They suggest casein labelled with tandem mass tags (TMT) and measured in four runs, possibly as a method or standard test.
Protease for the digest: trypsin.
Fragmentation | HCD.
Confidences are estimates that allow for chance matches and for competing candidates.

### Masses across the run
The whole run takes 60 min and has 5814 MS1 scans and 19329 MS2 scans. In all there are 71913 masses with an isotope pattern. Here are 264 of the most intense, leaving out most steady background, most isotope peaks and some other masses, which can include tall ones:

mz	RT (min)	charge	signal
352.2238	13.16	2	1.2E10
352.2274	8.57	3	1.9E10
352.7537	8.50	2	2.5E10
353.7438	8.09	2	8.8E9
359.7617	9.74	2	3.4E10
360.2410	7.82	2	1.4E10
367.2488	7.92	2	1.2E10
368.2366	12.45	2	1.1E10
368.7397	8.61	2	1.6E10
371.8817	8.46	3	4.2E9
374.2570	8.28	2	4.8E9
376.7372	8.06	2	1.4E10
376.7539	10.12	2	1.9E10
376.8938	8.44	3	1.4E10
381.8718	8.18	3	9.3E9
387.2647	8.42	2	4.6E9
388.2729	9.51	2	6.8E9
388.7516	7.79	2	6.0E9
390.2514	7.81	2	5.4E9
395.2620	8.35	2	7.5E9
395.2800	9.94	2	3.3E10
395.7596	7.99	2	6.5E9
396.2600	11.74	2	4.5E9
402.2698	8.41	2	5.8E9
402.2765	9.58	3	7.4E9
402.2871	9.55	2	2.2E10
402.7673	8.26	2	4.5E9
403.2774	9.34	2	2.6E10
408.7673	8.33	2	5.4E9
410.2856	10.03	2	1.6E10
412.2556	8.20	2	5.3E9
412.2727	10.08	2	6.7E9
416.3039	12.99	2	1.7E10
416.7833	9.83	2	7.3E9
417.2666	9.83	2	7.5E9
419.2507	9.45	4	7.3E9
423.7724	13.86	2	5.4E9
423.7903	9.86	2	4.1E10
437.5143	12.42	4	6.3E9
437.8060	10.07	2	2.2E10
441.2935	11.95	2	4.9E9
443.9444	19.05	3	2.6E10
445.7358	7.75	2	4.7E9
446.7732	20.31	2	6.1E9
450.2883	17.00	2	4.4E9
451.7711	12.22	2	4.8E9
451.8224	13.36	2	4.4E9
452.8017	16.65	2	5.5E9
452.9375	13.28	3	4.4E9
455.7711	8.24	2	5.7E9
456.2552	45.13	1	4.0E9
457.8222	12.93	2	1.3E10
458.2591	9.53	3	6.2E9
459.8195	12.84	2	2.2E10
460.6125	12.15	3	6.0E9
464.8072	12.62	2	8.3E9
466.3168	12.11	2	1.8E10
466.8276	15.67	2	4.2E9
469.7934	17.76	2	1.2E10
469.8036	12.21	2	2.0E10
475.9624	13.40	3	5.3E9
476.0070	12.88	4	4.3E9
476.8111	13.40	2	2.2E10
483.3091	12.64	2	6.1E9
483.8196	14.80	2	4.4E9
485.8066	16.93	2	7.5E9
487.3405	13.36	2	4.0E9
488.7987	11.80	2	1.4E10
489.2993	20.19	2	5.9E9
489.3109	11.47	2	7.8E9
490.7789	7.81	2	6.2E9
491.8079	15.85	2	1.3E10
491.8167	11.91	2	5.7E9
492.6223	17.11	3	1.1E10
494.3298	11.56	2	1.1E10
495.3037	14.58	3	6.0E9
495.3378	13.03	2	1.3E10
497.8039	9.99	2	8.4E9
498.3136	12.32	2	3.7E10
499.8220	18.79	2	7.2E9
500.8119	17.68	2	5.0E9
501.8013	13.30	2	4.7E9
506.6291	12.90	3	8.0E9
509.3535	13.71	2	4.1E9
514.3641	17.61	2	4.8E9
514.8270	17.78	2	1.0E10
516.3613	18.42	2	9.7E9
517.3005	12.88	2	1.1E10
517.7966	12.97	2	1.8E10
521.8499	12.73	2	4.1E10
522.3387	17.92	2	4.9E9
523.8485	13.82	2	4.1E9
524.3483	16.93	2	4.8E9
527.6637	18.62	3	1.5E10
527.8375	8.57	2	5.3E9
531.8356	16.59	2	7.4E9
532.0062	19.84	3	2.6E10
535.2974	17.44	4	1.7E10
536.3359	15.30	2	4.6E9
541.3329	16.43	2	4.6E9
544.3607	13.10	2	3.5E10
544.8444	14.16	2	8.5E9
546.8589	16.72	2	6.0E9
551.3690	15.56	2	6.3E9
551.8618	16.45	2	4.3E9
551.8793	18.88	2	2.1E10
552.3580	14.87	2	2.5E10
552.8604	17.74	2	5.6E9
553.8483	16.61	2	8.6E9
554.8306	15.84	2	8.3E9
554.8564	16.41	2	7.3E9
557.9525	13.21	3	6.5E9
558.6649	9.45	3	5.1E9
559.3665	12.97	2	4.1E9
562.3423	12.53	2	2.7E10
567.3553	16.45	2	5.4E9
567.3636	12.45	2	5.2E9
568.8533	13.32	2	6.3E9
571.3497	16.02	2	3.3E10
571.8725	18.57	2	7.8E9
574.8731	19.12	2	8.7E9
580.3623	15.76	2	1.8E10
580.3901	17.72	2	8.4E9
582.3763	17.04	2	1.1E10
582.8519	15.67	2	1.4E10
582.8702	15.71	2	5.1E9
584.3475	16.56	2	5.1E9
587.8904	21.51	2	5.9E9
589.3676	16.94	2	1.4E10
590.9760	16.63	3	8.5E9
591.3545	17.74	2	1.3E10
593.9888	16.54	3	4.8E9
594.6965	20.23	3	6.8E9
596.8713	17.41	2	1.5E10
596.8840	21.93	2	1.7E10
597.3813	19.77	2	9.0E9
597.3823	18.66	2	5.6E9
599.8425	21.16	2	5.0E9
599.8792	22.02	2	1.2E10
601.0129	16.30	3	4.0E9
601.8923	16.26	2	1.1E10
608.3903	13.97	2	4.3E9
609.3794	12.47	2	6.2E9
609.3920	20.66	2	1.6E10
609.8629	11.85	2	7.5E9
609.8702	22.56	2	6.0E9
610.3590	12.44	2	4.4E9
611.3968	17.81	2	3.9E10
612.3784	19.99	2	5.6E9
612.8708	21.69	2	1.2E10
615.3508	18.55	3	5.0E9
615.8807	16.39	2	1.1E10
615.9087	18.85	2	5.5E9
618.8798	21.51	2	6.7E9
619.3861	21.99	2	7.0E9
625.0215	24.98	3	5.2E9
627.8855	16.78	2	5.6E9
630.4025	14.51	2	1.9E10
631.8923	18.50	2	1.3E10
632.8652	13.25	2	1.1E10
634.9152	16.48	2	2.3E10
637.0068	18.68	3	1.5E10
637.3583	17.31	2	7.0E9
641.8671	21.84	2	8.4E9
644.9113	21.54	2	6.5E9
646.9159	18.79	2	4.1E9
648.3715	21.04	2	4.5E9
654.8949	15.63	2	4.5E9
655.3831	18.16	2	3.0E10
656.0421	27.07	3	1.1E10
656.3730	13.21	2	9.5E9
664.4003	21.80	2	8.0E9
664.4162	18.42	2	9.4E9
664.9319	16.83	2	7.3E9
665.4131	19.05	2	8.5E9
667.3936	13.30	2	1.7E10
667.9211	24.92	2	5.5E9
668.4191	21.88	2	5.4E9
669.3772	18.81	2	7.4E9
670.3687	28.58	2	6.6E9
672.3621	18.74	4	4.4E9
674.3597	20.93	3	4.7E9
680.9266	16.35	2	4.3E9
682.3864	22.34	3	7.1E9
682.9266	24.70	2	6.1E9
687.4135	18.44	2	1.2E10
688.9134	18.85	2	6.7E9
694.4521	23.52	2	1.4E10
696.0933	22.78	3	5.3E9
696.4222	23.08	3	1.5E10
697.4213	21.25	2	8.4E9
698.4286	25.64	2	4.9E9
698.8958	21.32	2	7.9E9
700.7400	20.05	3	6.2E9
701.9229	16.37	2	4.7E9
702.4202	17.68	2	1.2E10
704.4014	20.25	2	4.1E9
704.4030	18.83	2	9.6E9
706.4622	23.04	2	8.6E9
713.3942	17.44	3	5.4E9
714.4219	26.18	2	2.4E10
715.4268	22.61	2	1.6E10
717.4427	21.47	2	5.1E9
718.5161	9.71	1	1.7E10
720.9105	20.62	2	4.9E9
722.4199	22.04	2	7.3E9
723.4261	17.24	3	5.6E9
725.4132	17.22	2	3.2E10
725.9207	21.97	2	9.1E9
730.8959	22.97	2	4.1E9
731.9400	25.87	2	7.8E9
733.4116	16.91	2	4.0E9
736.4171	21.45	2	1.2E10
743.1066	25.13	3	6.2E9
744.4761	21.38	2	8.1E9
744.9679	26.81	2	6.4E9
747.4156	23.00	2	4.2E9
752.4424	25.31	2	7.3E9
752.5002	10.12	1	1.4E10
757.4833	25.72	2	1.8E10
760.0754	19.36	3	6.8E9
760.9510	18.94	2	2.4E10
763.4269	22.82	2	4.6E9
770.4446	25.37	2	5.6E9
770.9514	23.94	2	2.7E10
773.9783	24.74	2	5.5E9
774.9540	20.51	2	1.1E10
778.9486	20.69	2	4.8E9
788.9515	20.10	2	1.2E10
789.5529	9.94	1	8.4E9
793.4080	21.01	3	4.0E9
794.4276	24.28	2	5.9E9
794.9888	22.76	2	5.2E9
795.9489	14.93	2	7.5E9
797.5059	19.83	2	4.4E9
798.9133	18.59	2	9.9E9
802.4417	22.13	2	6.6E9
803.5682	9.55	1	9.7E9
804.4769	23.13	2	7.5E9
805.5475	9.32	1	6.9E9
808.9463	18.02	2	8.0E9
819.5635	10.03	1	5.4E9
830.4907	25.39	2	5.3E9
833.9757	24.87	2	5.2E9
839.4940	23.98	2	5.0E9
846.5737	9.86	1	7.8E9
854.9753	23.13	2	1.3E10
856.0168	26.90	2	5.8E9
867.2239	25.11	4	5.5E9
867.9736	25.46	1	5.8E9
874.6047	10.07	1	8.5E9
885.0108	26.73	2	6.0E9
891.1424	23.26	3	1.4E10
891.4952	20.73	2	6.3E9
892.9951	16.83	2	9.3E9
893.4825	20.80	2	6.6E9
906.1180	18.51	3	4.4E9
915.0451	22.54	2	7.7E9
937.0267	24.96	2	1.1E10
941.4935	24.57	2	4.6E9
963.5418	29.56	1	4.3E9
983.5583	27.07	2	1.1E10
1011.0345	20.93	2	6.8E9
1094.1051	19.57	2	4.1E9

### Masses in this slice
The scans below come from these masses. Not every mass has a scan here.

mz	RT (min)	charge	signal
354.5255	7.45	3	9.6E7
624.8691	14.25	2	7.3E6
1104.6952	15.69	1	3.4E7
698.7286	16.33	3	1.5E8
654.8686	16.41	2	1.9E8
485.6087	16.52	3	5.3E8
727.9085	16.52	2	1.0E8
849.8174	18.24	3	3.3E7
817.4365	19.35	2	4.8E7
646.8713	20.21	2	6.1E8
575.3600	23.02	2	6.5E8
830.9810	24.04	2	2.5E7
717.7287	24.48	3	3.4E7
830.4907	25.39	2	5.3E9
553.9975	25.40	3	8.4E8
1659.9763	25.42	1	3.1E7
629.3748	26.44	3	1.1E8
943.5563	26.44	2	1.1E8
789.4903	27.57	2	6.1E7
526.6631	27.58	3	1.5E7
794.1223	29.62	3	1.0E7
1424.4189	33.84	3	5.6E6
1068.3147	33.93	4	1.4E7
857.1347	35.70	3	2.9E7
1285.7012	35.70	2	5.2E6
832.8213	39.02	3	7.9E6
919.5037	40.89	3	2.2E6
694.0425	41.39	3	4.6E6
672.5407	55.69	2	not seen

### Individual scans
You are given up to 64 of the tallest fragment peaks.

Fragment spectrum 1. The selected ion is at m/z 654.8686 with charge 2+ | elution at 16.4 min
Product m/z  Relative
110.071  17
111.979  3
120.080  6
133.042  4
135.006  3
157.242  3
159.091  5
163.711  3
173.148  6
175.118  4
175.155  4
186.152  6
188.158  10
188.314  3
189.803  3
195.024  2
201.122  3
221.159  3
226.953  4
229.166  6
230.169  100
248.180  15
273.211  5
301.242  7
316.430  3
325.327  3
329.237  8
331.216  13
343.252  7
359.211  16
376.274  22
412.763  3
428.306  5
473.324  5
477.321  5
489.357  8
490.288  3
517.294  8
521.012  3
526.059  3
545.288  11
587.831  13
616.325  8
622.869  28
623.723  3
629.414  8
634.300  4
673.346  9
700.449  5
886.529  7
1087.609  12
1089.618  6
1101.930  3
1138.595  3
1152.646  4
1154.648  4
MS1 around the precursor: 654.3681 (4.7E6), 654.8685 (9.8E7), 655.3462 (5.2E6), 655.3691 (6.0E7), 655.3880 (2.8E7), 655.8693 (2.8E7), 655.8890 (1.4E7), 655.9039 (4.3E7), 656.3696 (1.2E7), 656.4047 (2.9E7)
Suggested sequence: [TMT6plex]-EWAGM[Oxidation]LK[TMT6plex]
How sure: 98%
Ions assigned:
mz,ion
159.091,imm W
230.169,tag ion
331.216,a1
359.211,b1
376.274,y1
489.357,y2
517.294,a2
545.288,b2
616.325,b3
622.869,parent-CH4SO++
629.414,y4-CH4SO
673.346,b4
700.449,y5-CH4SO
886.529,y6-CH4SO

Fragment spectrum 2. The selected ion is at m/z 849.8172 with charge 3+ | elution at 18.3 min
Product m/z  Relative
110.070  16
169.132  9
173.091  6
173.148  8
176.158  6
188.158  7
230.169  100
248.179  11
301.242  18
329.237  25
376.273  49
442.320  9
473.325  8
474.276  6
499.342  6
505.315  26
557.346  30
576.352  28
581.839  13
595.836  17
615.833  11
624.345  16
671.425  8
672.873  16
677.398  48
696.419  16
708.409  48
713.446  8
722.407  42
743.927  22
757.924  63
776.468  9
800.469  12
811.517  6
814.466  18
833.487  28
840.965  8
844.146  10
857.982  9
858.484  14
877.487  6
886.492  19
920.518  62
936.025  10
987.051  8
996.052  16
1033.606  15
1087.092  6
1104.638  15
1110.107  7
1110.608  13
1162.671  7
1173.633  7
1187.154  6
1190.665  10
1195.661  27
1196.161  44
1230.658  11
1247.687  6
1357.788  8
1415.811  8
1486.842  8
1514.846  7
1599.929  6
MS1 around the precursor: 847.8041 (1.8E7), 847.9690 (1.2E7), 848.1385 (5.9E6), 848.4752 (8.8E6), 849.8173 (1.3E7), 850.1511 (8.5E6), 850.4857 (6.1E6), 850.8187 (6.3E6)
Suggested sequence: [TMT6plex]-VLDRPGPPEGPVAISGVTAEK[TMT6plex]
How sure: 99%
Ions assigned:
mz,ion
173.091,TA internal
230.169,tag ion
301.242,a1
329.237,b1
376.273,y1
442.320,b2
474.276,b7-NH3++
505.315,y2
557.346,b3
576.352,y3
595.836,b9++
615.833,b10-NH3++
624.345,b10++
672.873,b11++
677.398,y4
696.419,b4-NH3
713.446,b4
722.407,b12++
757.924,b13++
776.468,y5
814.466,b14++
833.487,y6
840.965,y15++
844.146,parent-NH3+++
857.982,b15++
858.484,b15++ isotope
877.487,b16-H2O++
886.492,b16++
920.518,y7
936.025,b17++
987.051,y18-H2O++
996.052,y18++
1033.606,y8
1104.638,y9
1110.107,y20++
1110.608,y20++ isotope
1162.671,a9
1173.633,b9-NH3
1190.665,b9
1230.658,b10-NH3
1247.687,b10
1357.788,y12
1486.842,a13
1514.846,b13

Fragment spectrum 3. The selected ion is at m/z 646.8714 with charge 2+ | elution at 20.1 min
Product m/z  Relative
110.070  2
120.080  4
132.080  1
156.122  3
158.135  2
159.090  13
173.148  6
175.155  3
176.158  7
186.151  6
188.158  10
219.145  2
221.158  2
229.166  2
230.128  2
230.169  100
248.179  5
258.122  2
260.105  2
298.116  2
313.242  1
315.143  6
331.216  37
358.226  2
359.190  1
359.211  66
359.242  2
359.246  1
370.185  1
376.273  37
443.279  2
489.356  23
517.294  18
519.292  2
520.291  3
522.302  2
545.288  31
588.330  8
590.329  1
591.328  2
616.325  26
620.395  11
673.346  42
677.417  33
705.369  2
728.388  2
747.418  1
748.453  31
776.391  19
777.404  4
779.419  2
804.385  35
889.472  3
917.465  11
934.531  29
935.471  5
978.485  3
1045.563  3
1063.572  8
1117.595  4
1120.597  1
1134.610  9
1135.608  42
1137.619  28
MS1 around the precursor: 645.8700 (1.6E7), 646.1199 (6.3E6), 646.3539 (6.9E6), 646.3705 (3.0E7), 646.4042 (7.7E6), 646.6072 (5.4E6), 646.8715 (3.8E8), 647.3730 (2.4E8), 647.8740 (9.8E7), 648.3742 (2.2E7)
Compared with scan 1, the neutral mass is about 15.99 Da lighter. The peaks in common include scan 1's b1, b2, b3, b4, y1 and y2.
Suggested sequence: [TMT6plex]-EWAGMLK[TMT6plex]
How sure: 99%
Ions assigned:
mz,ion
159.090,imm W
230.128,WA-CO internal
230.169,tag ion
258.122,WA internal
260.105,AGM internal
315.143,WAG internal
331.216,a1
359.211,b1
359.246,y1-NH3
376.273,y1
489.356,y2
517.294,a2
545.288,b2
588.330,a3
616.325,b3
620.395,y3
673.346,b4
677.417,y4
748.453,y5
776.391,a5
804.385,b5
889.472,a6
917.465,b6
934.531,y6

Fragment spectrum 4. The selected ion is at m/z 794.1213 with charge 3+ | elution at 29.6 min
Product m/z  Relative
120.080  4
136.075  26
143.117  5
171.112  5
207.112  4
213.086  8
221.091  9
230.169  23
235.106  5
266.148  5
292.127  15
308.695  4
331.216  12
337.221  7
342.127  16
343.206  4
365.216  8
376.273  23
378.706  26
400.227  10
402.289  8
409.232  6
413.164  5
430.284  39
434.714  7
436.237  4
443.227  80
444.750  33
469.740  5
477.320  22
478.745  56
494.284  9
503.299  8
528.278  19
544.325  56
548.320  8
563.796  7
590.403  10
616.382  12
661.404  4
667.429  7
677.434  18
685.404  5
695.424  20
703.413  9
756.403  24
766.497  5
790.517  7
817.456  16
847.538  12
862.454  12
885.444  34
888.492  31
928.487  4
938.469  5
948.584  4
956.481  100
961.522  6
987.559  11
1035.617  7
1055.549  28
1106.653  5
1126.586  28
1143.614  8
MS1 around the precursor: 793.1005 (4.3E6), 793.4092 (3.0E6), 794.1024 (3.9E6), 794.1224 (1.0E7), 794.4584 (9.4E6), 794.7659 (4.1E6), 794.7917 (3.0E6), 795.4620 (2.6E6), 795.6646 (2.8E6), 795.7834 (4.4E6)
Suggested sequence: [TMT6plex]-ATTLSNAVSSLASTGLSLTK[TMT6plex]
How sure: 98%
Ions assigned:
mz,ion
230.169,tag ion
376.273,y1
477.320,y2
503.299,b3
590.403,y3
616.382,b4
677.434,y4
685.404,b5-H2O
703.413,b5
790.517,y5
817.456,b6
847.538,y6
888.492,b7
948.584,y7
987.559,b8
1035.617,y8
1106.653,y9
1143.614,b10-H2O

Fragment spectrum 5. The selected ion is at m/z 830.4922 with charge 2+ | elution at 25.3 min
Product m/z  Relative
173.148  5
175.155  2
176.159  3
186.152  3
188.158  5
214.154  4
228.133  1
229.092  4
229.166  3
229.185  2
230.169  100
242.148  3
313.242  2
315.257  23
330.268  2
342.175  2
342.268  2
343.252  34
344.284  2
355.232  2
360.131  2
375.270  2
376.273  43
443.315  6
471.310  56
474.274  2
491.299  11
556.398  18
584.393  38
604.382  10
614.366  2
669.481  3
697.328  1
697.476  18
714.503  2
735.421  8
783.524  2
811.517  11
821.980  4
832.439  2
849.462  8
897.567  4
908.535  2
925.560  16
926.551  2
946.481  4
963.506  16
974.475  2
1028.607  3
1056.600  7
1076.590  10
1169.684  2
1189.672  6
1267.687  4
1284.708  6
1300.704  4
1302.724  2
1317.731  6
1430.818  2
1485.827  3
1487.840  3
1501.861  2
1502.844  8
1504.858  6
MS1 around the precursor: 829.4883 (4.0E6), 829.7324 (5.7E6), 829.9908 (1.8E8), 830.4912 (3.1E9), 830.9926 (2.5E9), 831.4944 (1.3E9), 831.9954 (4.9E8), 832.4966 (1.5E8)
Suggested sequence: [TMT6plex]-IQLINNMLDK[TMT6plex]
How sure: 99%
Ions assigned:
mz,ion
214.154,QL-CO internal
228.133,IN internal
229.092,NN internal
230.169,tag ion
242.148,QL internal
315.257,a1
342.175,INN internal
343.252,b1
355.232,QLI internal
360.131,NNM internal
376.273,y1
443.315,a2
471.310,b2
474.274,y2-NH3
491.299,y2
556.398,a3
584.393,b3
604.382,y3
669.481,a4
697.476,b4
735.421,y4
783.524,a5
811.517,b5
821.980,parent-NH3++
832.439,y5-NH3
849.462,y5
897.567,a6
908.535,b6-NH3
925.560,b6
946.481,y6-NH3
963.506,y6
1028.607,a7
1056.600,b7
1076.590,y7
1169.684,b8
1189.672,y8
1267.687,b9-NH3
1284.708,b9
1300.704,y9-NH3
1317.731,y9

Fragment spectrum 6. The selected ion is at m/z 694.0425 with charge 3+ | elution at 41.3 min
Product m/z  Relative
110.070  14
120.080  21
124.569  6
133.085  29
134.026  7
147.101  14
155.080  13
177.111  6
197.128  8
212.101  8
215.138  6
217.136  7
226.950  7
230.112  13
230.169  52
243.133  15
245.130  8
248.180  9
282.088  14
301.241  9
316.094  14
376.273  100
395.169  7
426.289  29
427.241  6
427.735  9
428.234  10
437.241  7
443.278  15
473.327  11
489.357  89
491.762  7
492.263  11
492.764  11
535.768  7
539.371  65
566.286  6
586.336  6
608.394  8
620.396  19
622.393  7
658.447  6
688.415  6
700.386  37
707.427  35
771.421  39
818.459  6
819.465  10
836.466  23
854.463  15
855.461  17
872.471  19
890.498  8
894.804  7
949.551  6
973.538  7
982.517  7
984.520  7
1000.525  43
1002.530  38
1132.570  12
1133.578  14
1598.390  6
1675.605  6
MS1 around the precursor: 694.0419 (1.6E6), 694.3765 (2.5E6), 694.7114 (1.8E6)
Suggested sequence: unidentified

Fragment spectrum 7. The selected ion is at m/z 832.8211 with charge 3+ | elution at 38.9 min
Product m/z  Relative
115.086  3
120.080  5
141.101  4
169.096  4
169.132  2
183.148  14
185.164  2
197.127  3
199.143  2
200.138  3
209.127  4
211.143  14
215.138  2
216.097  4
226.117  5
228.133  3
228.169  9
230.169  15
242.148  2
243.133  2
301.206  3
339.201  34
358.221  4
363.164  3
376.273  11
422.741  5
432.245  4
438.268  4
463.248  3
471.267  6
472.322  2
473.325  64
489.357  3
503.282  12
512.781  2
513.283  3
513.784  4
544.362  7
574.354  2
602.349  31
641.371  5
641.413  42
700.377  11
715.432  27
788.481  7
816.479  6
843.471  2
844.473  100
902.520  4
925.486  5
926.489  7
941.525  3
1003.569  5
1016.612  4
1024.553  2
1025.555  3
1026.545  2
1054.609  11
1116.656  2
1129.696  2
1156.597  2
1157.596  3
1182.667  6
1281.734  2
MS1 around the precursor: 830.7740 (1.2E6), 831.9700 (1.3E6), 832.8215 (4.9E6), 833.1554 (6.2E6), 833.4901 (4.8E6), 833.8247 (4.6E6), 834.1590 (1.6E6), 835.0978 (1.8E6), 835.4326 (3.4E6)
Suggested sequence: [TMT6plex]-AMAVLEPLQVVITNFPAPK[TMT6plex]
How sure: 99%
Ions assigned:
mz,ion
120.080,imm F
141.101,PA-CO internal
169.096,PA internal
183.148,PL-CO internal
197.127,IT-H2O internal
199.143,VV internal
200.138,QV-CO internal
211.143,PL internal
215.138,IT internal
216.097,TN internal
228.133,QV internal
230.169,tag ion
242.148,LQ internal
243.133,LE internal
301.206,b1
339.201,PLQ internal
363.164,TNF internal
376.273,y1
432.245,b2
438.268,PLQV internal
473.325,y2
503.282,b3
544.362,y3
574.354,a4
602.349,b4
641.413,y4
715.432,b5
788.481,y5
816.479,a6
844.473,b6
902.520,y6
941.525,b7
1003.569,y7
1054.609,b8
1116.656,y8
1182.667,b9
1281.734,b10

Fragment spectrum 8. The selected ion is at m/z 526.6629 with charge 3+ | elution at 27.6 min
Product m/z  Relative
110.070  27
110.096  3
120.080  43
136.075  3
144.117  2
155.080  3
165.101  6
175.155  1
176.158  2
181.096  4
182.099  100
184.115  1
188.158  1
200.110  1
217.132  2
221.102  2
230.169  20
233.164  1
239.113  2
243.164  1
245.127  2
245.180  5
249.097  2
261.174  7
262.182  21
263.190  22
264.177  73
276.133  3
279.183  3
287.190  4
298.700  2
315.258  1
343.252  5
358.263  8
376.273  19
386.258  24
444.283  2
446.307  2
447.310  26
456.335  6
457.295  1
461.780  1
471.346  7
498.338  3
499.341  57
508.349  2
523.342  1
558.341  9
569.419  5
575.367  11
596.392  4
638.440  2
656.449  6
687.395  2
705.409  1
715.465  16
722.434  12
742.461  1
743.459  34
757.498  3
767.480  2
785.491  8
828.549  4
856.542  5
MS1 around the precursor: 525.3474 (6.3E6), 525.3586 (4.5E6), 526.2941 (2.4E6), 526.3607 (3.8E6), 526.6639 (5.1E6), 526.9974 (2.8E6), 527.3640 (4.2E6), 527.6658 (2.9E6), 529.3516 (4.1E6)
Suggested sequence: [TMT6plex]-GVIPFIFQAK[TMT6plex]
How sure: 99%
Ions assigned:
mz,ion
120.080,imm F
230.169,tag ion
287.190,b1
358.263,a2
376.273,y1
386.258,b2
447.310,y2
471.346,a3
499.341,b3
558.341,y3-NH3
575.367,y3
596.392,b4
705.409,y4-NH3
715.465,a5
722.434,y4
743.459,b5
828.549,a6
856.542,b6

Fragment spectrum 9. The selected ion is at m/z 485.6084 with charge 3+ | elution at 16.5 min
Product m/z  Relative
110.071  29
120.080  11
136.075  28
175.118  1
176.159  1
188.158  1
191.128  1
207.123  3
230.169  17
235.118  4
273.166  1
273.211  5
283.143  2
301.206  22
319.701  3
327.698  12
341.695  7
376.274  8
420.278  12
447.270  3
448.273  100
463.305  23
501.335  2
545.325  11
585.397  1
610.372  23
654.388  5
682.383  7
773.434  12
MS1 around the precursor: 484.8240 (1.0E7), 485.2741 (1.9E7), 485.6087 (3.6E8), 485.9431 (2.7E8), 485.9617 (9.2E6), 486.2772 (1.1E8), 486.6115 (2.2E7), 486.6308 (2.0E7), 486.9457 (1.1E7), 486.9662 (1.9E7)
Suggested sequence: [TMT6plex]-AFPHYFSK[TMT6plex]
How sure: 99%
Ions assigned:
mz,ion
110.071,imm H
120.080,imm F
136.075,imm Y
207.123,PH-CO internal
230.169,tag ion
235.118,PH internal
273.211,a1
301.206,b1
341.695,b4++
376.274,y1
420.278,a2
448.273,b2
463.305,y2
545.325,b3
610.372,y3
654.388,a4
682.383,b4
773.434,y4

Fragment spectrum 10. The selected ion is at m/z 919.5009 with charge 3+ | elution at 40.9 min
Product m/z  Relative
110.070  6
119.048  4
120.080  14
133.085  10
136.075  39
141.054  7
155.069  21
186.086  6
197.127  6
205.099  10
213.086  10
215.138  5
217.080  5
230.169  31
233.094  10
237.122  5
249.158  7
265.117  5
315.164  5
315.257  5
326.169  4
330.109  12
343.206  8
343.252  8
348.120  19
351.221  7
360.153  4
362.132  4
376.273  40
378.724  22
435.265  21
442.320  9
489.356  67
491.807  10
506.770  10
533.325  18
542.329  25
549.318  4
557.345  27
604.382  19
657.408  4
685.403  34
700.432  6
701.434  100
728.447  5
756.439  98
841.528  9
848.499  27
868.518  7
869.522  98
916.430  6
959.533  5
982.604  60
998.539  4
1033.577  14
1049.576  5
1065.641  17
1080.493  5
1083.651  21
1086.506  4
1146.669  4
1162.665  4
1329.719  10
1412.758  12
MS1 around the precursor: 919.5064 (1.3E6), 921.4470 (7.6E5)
Suggested sequence: no reliable match

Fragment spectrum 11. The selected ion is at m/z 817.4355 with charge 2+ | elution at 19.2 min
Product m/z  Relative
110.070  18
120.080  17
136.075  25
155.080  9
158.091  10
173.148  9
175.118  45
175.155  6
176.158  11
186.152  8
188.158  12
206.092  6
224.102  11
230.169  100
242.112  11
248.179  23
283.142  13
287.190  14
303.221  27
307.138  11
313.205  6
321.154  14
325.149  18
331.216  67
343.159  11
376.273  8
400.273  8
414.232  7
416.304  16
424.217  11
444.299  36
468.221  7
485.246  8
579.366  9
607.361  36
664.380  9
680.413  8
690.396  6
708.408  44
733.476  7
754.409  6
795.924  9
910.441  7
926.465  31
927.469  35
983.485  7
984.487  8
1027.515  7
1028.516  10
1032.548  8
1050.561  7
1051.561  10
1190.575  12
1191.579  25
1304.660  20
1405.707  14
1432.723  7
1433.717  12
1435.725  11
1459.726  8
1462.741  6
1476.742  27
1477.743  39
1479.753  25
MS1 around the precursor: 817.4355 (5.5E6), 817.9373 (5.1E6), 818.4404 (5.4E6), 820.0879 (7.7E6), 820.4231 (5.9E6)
Suggested sequence: [TMT6plex]-TIYTPGSTVFYR
How sure: 99%
Ions assigned:
mz,ion
120.080,imm F
136.075,imm Y
155.080,PG internal
158.091,y1-NH3
175.118,y1
224.102,PGS-H2O internal
230.169,tag ion
242.112,PGS internal
303.221,a1
321.154,y2-NH3
331.216,b1
343.159,TPGS internal
416.304,a2
444.299,b2
468.221,y3-NH3
485.246,y3
579.366,a3
607.361,b3
680.413,a4
690.396,b4-H2O
708.408,b4
926.465,y8
927.469,y8 isotope
1027.515,y9
1032.548,b8-H2O
1050.561,b8
1190.575,y10

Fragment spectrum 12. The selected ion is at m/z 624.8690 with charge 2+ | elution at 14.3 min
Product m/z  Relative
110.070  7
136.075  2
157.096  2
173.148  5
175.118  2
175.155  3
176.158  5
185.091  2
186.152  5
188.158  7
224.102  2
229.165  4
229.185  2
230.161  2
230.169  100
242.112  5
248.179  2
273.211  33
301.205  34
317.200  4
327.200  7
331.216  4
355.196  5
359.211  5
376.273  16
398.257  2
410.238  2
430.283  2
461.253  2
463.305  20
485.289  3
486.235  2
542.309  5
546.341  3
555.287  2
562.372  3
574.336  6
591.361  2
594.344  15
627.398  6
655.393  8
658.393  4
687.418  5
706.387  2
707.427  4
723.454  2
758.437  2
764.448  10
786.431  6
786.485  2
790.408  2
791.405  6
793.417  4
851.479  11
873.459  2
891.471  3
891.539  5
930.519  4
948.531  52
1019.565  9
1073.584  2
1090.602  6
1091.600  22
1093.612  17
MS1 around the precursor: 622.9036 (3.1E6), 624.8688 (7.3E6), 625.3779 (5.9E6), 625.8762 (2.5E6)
Suggested sequence: [TMT6plex]-APSGLMSK[TMT6plex]
How sure: 99%
Ions assigned:
mz,ion
157.096,PS-CO internal
185.091,PS internal
224.102,PSG-H2O internal
230.169,tag ion
242.112,PSG internal
273.211,a1
301.205,b1
355.196,PSGL internal
376.273,y1
398.257,b2
463.305,y2
485.289,b3
486.235,PSGLM internal
542.309,b4
594.344,y3
627.398,a5
655.393,b5
707.427,y4
758.437,a6
764.448,y5
786.431,b6
851.479,y6
873.459,b7
930.519,y7-H2O
948.531,y7

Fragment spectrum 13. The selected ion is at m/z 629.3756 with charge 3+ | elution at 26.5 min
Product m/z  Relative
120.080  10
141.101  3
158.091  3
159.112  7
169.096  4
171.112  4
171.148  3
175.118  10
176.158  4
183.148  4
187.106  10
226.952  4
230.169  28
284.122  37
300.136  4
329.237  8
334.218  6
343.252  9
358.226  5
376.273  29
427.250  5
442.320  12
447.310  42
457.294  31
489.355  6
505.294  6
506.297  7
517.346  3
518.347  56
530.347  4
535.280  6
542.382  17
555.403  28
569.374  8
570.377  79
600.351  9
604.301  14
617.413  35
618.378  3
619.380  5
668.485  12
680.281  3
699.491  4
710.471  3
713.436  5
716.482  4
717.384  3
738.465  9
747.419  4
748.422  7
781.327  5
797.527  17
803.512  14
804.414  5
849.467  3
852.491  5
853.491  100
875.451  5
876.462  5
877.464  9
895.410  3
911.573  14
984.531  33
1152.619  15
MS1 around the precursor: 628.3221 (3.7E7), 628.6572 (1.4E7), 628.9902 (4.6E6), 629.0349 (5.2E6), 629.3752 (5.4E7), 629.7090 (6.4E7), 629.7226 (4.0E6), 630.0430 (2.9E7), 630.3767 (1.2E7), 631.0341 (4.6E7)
Suggested sequence: [TMT6plex]-INIPADMVSVVAAK[TMT6plex]
How sure: 99%
Ions assigned:
mz,ion
141.101,PA-CO internal
159.112,VS-CO internal
169.096,PA internal
171.112,VA internal
187.106,VS internal
230.169,tag ion
284.122,PAD internal
343.252,b1
376.273,y1
447.310,y2
457.294,b2
518.347,y3
542.382,a3
570.377,b3
617.413,y4
710.471,a5
716.482,y5
738.465,b5
803.512,y6
853.491,b6
984.531,b7
1152.619,b9-H2O

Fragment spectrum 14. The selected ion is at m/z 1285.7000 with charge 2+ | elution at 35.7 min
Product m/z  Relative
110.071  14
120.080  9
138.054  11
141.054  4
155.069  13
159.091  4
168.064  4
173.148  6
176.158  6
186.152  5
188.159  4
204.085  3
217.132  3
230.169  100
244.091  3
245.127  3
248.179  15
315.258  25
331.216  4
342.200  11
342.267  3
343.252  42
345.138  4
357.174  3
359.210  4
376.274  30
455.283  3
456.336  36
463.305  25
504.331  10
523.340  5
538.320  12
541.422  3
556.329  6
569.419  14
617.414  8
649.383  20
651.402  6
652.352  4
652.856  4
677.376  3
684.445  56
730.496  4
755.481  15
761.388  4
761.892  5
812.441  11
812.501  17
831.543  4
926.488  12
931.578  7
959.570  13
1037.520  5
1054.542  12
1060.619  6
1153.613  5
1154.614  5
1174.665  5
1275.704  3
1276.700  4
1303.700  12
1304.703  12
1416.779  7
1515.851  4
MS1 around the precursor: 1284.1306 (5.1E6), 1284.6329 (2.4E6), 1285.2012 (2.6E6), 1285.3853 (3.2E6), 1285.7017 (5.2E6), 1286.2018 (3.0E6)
Suggested sequence: [TMT6plex]-ILLDAGFTNELVQNYWSK[TMT6plex] isolated at M+1
How sure: 99%
Ions assigned:
mz,ion
120.080,imm F
159.091,imm W
230.169,tag ion
244.091,NE internal
315.258,a1
342.200,LLD internal
343.252,b1
345.138,TNE internal
357.174,NEL internal
376.274,y1
456.336,b2
463.305,y2
541.422,a3
569.419,b3
649.383,y3
684.445,b4
755.481,b5
812.441,y4
812.501,b6
926.488,y5
931.578,a7
959.570,b7
1037.520,y6-NH3
1054.542,y6
1060.619,b8
1153.613,y7
1154.614,y7 isotope
1174.665,b9
1275.704,a10
1276.700,a10 isotope
1303.700,b10
1304.703,b10 isotope
1416.779,b11
1515.851,b12

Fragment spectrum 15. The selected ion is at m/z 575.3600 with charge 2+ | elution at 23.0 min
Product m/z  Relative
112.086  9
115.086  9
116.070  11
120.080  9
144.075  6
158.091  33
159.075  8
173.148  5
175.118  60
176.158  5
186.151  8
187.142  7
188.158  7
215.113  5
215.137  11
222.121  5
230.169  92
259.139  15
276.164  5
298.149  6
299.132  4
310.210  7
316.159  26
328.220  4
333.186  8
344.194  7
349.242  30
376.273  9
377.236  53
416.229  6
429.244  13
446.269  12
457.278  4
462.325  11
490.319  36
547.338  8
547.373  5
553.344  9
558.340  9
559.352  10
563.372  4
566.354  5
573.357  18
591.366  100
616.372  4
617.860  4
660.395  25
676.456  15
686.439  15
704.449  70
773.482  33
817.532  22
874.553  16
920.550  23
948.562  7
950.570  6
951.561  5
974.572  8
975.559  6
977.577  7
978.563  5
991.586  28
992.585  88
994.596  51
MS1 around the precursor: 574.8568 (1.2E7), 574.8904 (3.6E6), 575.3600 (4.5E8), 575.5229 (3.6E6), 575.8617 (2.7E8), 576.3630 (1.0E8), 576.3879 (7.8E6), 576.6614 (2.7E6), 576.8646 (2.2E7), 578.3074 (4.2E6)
Suggested sequence: [TMT6plex]-FITILGTR
How sure: 99%
Ions assigned:
mz,ion
112.086,imm R-NH3
120.080,imm F
158.091,y1-NH3
159.075,GT internal
175.118,y1
187.142,IT-CO internal
215.137,IT internal
230.169,tag ion
259.139,y2-NH3
276.164,y2
310.210,ITI-H2O internal
316.159,y3-NH3
328.220,ITI internal
333.186,y3
349.242,a1
377.236,b1
429.244,y4-NH3
446.269,y4
462.325,a2
490.319,b2
559.352,y5
563.372,a3
566.354,parent-H2O++
573.357,b3-H2O
591.366,b3
660.395,y6
676.456,a4
686.439,b4-H2O
704.449,b4
773.482,y7
817.532,b5
874.553,b6

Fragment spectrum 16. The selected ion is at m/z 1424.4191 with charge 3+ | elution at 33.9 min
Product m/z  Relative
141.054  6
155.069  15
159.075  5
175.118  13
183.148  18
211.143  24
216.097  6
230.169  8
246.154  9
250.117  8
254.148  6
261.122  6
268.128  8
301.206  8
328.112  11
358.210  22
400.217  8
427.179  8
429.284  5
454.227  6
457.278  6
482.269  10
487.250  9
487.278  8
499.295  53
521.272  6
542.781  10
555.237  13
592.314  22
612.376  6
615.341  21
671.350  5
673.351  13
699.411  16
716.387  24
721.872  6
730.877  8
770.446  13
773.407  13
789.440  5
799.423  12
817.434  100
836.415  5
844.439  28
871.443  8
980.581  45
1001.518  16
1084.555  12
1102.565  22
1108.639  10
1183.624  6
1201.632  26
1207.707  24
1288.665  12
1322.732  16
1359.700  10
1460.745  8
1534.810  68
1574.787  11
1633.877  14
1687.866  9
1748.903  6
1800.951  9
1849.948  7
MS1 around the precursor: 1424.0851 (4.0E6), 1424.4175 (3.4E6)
Suggested sequence: [TMT6plex]-AWQTTPSTVSATNLIYPIFVTDVPDDVQPIASLPGVAR isolated at M+2
How sure: 99%
Ions assigned:
mz,ion
159.075,SA internal
175.118,y1
183.148,PI-CO internal
211.143,PI internal
216.097,TN internal
230.169,tag ion
246.154,y2
254.148,PGV internal
261.122,YP internal
301.206,b1
328.112,PDD internal
358.210,PIF internal
400.217,ATNL internal
427.179,DVPD internal
457.278,PIFV internal
482.269,y5-NH3
487.278,b2
499.295,y5
521.272,YPIF internal
555.237,PDDVQ internal
612.376,y6
615.341,b3
673.351,PIFVTD internal
699.411,y7
716.387,b4
770.446,y8
789.440,a5
799.423,b5-H2O
817.434,b5
980.581,y10
1001.518,b7
1084.555,b8-H2O
1102.565,b8
1108.639,y11
1183.624,b9-H2O
1201.632,b9
1207.707,y12
1288.665,b10
1322.732,y13
1359.700,b11
1460.745,b12
1534.810,y15
1574.787,b13
1633.877,y16
1687.866,b14
1748.903,y17
1800.951,b15
1849.948,y18

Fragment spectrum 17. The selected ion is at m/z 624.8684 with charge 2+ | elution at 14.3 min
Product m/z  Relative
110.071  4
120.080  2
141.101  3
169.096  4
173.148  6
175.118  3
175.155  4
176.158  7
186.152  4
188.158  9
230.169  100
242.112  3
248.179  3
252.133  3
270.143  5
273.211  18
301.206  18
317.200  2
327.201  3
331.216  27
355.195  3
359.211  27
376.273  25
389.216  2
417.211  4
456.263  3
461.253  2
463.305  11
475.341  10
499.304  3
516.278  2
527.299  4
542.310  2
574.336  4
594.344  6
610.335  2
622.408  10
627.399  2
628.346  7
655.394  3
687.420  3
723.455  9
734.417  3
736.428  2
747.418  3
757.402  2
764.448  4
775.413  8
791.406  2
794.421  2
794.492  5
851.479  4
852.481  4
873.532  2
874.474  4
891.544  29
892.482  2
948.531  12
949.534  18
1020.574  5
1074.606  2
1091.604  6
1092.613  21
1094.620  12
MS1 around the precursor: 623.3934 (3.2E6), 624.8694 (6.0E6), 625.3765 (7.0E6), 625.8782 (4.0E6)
Same precursor as scan 12 and at about the same time. Shared peaks include that scan's b4, b5, y1, y2, y3, y5, y6 and y7.
Suggested sequence: [TMT6plex]-APSGLMSK[TMT6plex]
How sure: 99%
Ions assigned:
mz,ion
230.169,tag ion
242.112,PSG internal
273.211,a1
301.206,b1
355.195,PSGL internal
376.273,y1
463.305,y2
542.310,b4
594.344,y3
627.399,a5
655.394,b5
747.418,y5-NH3
764.448,y5
851.479,y6
852.481,y6 isotope
948.531,y7

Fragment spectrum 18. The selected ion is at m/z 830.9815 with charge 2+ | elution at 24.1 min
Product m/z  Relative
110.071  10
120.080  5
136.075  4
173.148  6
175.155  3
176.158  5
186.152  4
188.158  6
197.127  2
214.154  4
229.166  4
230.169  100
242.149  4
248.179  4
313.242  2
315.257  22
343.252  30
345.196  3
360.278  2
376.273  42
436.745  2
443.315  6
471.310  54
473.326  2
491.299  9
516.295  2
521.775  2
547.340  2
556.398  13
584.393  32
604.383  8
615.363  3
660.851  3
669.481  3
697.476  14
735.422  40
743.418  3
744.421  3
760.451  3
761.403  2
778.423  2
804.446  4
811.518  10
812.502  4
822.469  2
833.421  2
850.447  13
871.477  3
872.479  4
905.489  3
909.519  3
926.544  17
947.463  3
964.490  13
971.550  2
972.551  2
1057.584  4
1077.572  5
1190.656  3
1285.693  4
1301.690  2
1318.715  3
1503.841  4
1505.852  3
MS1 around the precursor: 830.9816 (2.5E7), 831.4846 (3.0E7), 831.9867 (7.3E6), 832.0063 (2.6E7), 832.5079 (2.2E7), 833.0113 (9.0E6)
Relative to scan 5, the neutral mass is about 0.98 Da heavier. Recurring here: scan 5's b2, b3, b4, b5, y1, y2, y3 and y4. Shifted by that mass: that scan's b6 to 926.544, b7 to 1057.584, b9 to 1285.693, y5 to 850.447, y6 to 964.490.
Suggested sequence: [TMT6plex]-IQLINN[Deamidated]MLDK[TMT6plex]
How sure: 99%
Ions assigned:
mz,ion
214.154,QL-CO internal
230.169,tag ion
242.149,QL internal
315.257,a1
343.252,b1
376.273,y1
443.315,a2
471.310,b2
491.299,y2
556.398,a3
584.393,b3
604.383,y3
669.481,a4
697.476,b4
735.422,y4
811.518,b5
822.469,parent-NH3++
833.421,y5-NH3
850.447,y5
909.519,b6-NH3
926.544,b6
947.463,y6-NH3
964.490,y6
1057.584,b7
1077.572,y7
1190.656,y8
1285.693,b9
1301.690,y9-NH3
1318.715,y9

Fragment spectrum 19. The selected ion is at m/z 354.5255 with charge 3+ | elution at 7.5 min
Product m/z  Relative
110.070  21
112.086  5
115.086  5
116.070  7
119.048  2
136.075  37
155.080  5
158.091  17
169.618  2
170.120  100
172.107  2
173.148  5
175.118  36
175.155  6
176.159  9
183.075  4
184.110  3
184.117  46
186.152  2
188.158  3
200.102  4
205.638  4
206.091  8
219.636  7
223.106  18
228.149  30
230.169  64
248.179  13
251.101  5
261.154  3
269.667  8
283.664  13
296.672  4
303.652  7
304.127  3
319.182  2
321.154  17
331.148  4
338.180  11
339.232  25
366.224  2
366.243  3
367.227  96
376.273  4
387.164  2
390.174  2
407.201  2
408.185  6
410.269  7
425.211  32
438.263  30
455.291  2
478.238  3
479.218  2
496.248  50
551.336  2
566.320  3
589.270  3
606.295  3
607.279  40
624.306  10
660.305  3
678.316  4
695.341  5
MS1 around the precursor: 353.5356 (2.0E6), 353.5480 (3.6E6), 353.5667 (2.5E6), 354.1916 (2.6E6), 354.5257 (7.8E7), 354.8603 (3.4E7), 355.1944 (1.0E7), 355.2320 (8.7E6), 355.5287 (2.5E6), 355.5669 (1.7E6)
Suggested sequence: [TMT6plex]-HAQASYR
How sure: 99%
Ions assigned:
mz,ion
110.070,imm H
112.086,imm R-NH3
136.075,imm Y
158.091,y1-NH3
172.107,AQ-CO internal
175.118,y1
184.117,b1++
200.102,AQ internal
219.636,b2++
223.106,SY-CO internal
230.169,tag ion
251.101,SY internal
283.664,b3++
303.652,y5-H2O++
319.182,b4++
321.154,y2-NH3
338.180,y2
339.232,a1
367.227,b1
407.201,y3-H2O
408.185,y3-NH3
410.269,a2
425.211,y3
438.263,b2
478.238,y4-H2O
479.218,y4-NH3
496.248,y4
566.320,b3
606.295,y5-H2O
607.279,y5-NH3
624.306,y5
678.316,y6-NH3
695.341,y6

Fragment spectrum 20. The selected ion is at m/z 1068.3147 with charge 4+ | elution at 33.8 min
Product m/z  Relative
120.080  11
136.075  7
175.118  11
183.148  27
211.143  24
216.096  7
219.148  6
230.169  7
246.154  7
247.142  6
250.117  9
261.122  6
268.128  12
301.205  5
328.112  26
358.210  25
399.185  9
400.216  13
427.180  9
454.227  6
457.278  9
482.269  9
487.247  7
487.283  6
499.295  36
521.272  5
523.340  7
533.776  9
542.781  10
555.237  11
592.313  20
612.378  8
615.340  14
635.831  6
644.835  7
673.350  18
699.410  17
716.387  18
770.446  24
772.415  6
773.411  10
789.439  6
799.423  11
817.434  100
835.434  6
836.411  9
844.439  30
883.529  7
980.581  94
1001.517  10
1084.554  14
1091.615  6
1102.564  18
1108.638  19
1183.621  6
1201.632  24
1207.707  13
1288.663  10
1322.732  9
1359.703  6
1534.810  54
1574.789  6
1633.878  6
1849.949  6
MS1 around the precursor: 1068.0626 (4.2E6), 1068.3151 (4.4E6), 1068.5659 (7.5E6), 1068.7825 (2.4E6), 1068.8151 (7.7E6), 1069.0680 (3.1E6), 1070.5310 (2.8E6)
Suggested sequence: [TMT6plex]-AWQTTPSTVSATNLIYPIFVTDVPDDVQPIASLPGVAR isolated at M+1
How sure: 99%
Ions assigned:
mz,ion
120.080,imm F
136.075,imm Y
175.118,y1
183.148,PI-CO internal
211.143,PI internal
216.096,TN internal
219.148,FV-CO internal
230.169,tag ion
246.154,y2
247.142,FV internal
261.122,YP internal
301.205,b1
328.112,PDD internal
358.210,PIF internal
400.216,ATNL internal
427.180,DVPD internal
457.278,PIFV internal
482.269,y5-NH3
487.283,b2
499.295,y5
521.272,YPIF internal
555.237,PDDVQ internal
612.378,y6
615.340,b3
673.350,PIFVTD internal
699.410,y7
716.387,b4
770.446,y8
789.439,a5
799.423,b5-H2O
817.434,b5
883.529,y9
980.581,y10
1001.517,b7
1084.554,b8-H2O
1091.615,y11-NH3
1102.564,b8
1108.638,y11
1183.621,b9-H2O
1201.632,b9
1207.707,y12
1288.663,b10
1322.732,y13
1359.703,b11
1534.810,y15
1574.789,b13
1633.878,y16
1849.949,y18

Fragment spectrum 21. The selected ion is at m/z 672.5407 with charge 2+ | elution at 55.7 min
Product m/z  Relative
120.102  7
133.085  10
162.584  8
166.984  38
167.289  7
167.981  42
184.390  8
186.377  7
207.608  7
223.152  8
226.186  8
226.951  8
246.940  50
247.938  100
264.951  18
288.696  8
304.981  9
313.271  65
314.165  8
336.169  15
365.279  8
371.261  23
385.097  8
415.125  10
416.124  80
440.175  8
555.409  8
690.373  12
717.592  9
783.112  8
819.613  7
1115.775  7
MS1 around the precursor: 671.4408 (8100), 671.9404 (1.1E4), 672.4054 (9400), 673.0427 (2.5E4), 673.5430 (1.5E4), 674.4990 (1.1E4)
Suggested sequence: no peptide assigned

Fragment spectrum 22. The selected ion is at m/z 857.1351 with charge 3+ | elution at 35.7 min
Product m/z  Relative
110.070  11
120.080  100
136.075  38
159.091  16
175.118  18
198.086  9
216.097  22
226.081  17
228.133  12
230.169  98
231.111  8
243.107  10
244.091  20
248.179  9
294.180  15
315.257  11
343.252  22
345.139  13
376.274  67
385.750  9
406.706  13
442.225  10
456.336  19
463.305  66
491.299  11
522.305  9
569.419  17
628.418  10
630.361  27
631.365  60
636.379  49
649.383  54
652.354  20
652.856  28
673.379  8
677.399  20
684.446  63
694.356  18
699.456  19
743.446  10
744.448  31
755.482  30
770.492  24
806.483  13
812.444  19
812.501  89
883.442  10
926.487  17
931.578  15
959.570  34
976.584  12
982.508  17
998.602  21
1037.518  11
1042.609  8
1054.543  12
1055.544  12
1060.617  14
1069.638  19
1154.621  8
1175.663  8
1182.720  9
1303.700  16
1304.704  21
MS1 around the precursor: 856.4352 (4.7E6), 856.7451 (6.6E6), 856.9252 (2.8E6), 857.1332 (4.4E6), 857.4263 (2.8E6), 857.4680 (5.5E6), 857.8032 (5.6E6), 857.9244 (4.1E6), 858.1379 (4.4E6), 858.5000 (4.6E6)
Suggested sequence: [TMT6plex]-ILLDAGFTNELVQNYWSK[TMT6plex]
How sure: 99%
Ions assigned:
mz,ion
120.080,imm F
136.075,imm Y
159.091,imm W
198.086,TN-H2O internal
216.097,TN internal
226.081,NE-H2O internal
228.133,VQ internal
230.169,tag ion
243.107,QN internal
244.091,NE internal
315.257,a1
343.252,b1
345.139,TNE internal
376.274,y1
456.336,b2
463.305,y2
569.419,b3
649.383,y3
684.446,b4
755.482,b5
812.444,y4
812.501,b6
926.487,y5
931.578,a7
959.570,b7
1037.518,y6-NH3
1042.609,b8-H2O
1054.543,y6
1055.544,y6 isotope
1060.617,b8
1303.700,b10
1304.704,b10 isotope

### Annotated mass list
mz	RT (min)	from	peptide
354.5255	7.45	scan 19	[TMT6plex]-HAQASYR
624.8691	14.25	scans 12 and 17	[TMT6plex]-APSGLMSK[TMT6plex]
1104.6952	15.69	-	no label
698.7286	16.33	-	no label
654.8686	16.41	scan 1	[TMT6plex]-EWAGM[Oxidation]LK[TMT6plex]
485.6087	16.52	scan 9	[TMT6plex]-AFPHYFSK[TMT6plex]
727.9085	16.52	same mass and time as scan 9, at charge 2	[TMT6plex]-AFPHYFSK[TMT6plex]
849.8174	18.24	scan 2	[TMT6plex]-VLDRPGPPEGPVAISGVTAEK[TMT6plex]
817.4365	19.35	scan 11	[TMT6plex]-TIYTPGSTVFYR
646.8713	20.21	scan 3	[TMT6plex]-EWAGMLK[TMT6plex]
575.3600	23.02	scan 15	[TMT6plex]-FITILGTR
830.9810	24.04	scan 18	[TMT6plex]-IQLINN[Deamidated]MLDK[TMT6plex]
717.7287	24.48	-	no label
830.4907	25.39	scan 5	[TMT6plex]-IQLINNMLDK[TMT6plex]
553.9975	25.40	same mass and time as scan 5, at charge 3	[TMT6plex]-IQLINNMLDK[TMT6plex]
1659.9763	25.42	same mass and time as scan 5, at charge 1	[TMT6plex]-IQLINNMLDK[TMT6plex]
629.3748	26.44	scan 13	[TMT6plex]-INIPADMVSVVAAK[TMT6plex]
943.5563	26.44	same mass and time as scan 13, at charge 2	[TMT6plex]-INIPADMVSVVAAK[TMT6plex]
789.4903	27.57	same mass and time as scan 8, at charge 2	[TMT6plex]-GVIPFIFQAK[TMT6plex]
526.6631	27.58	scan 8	[TMT6plex]-GVIPFIFQAK[TMT6plex]
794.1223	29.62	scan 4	[TMT6plex]-ATTLSNAVSSLASTGLSLTK[TMT6plex]
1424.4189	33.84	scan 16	[TMT6plex]-AWQTTPSTVSATNLIYPIFVTDVPDDVQPIASLPGVAR isolated at M+2
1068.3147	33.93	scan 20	[TMT6plex]-AWQTTPSTVSATNLIYPIFVTDVPDDVQPIASLPGVAR isolated at M+1
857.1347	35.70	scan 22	[TMT6plex]-ILLDAGFTNELVQNYWSK[TMT6plex]
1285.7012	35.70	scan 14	[TMT6plex]-ILLDAGFTNELVQNYWSK[TMT6plex] isolated at M+1
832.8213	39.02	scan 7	[TMT6plex]-AMAVLEPLQVVITNFPAPK[TMT6plex]
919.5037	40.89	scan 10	no label
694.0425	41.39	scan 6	no label
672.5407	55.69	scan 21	no label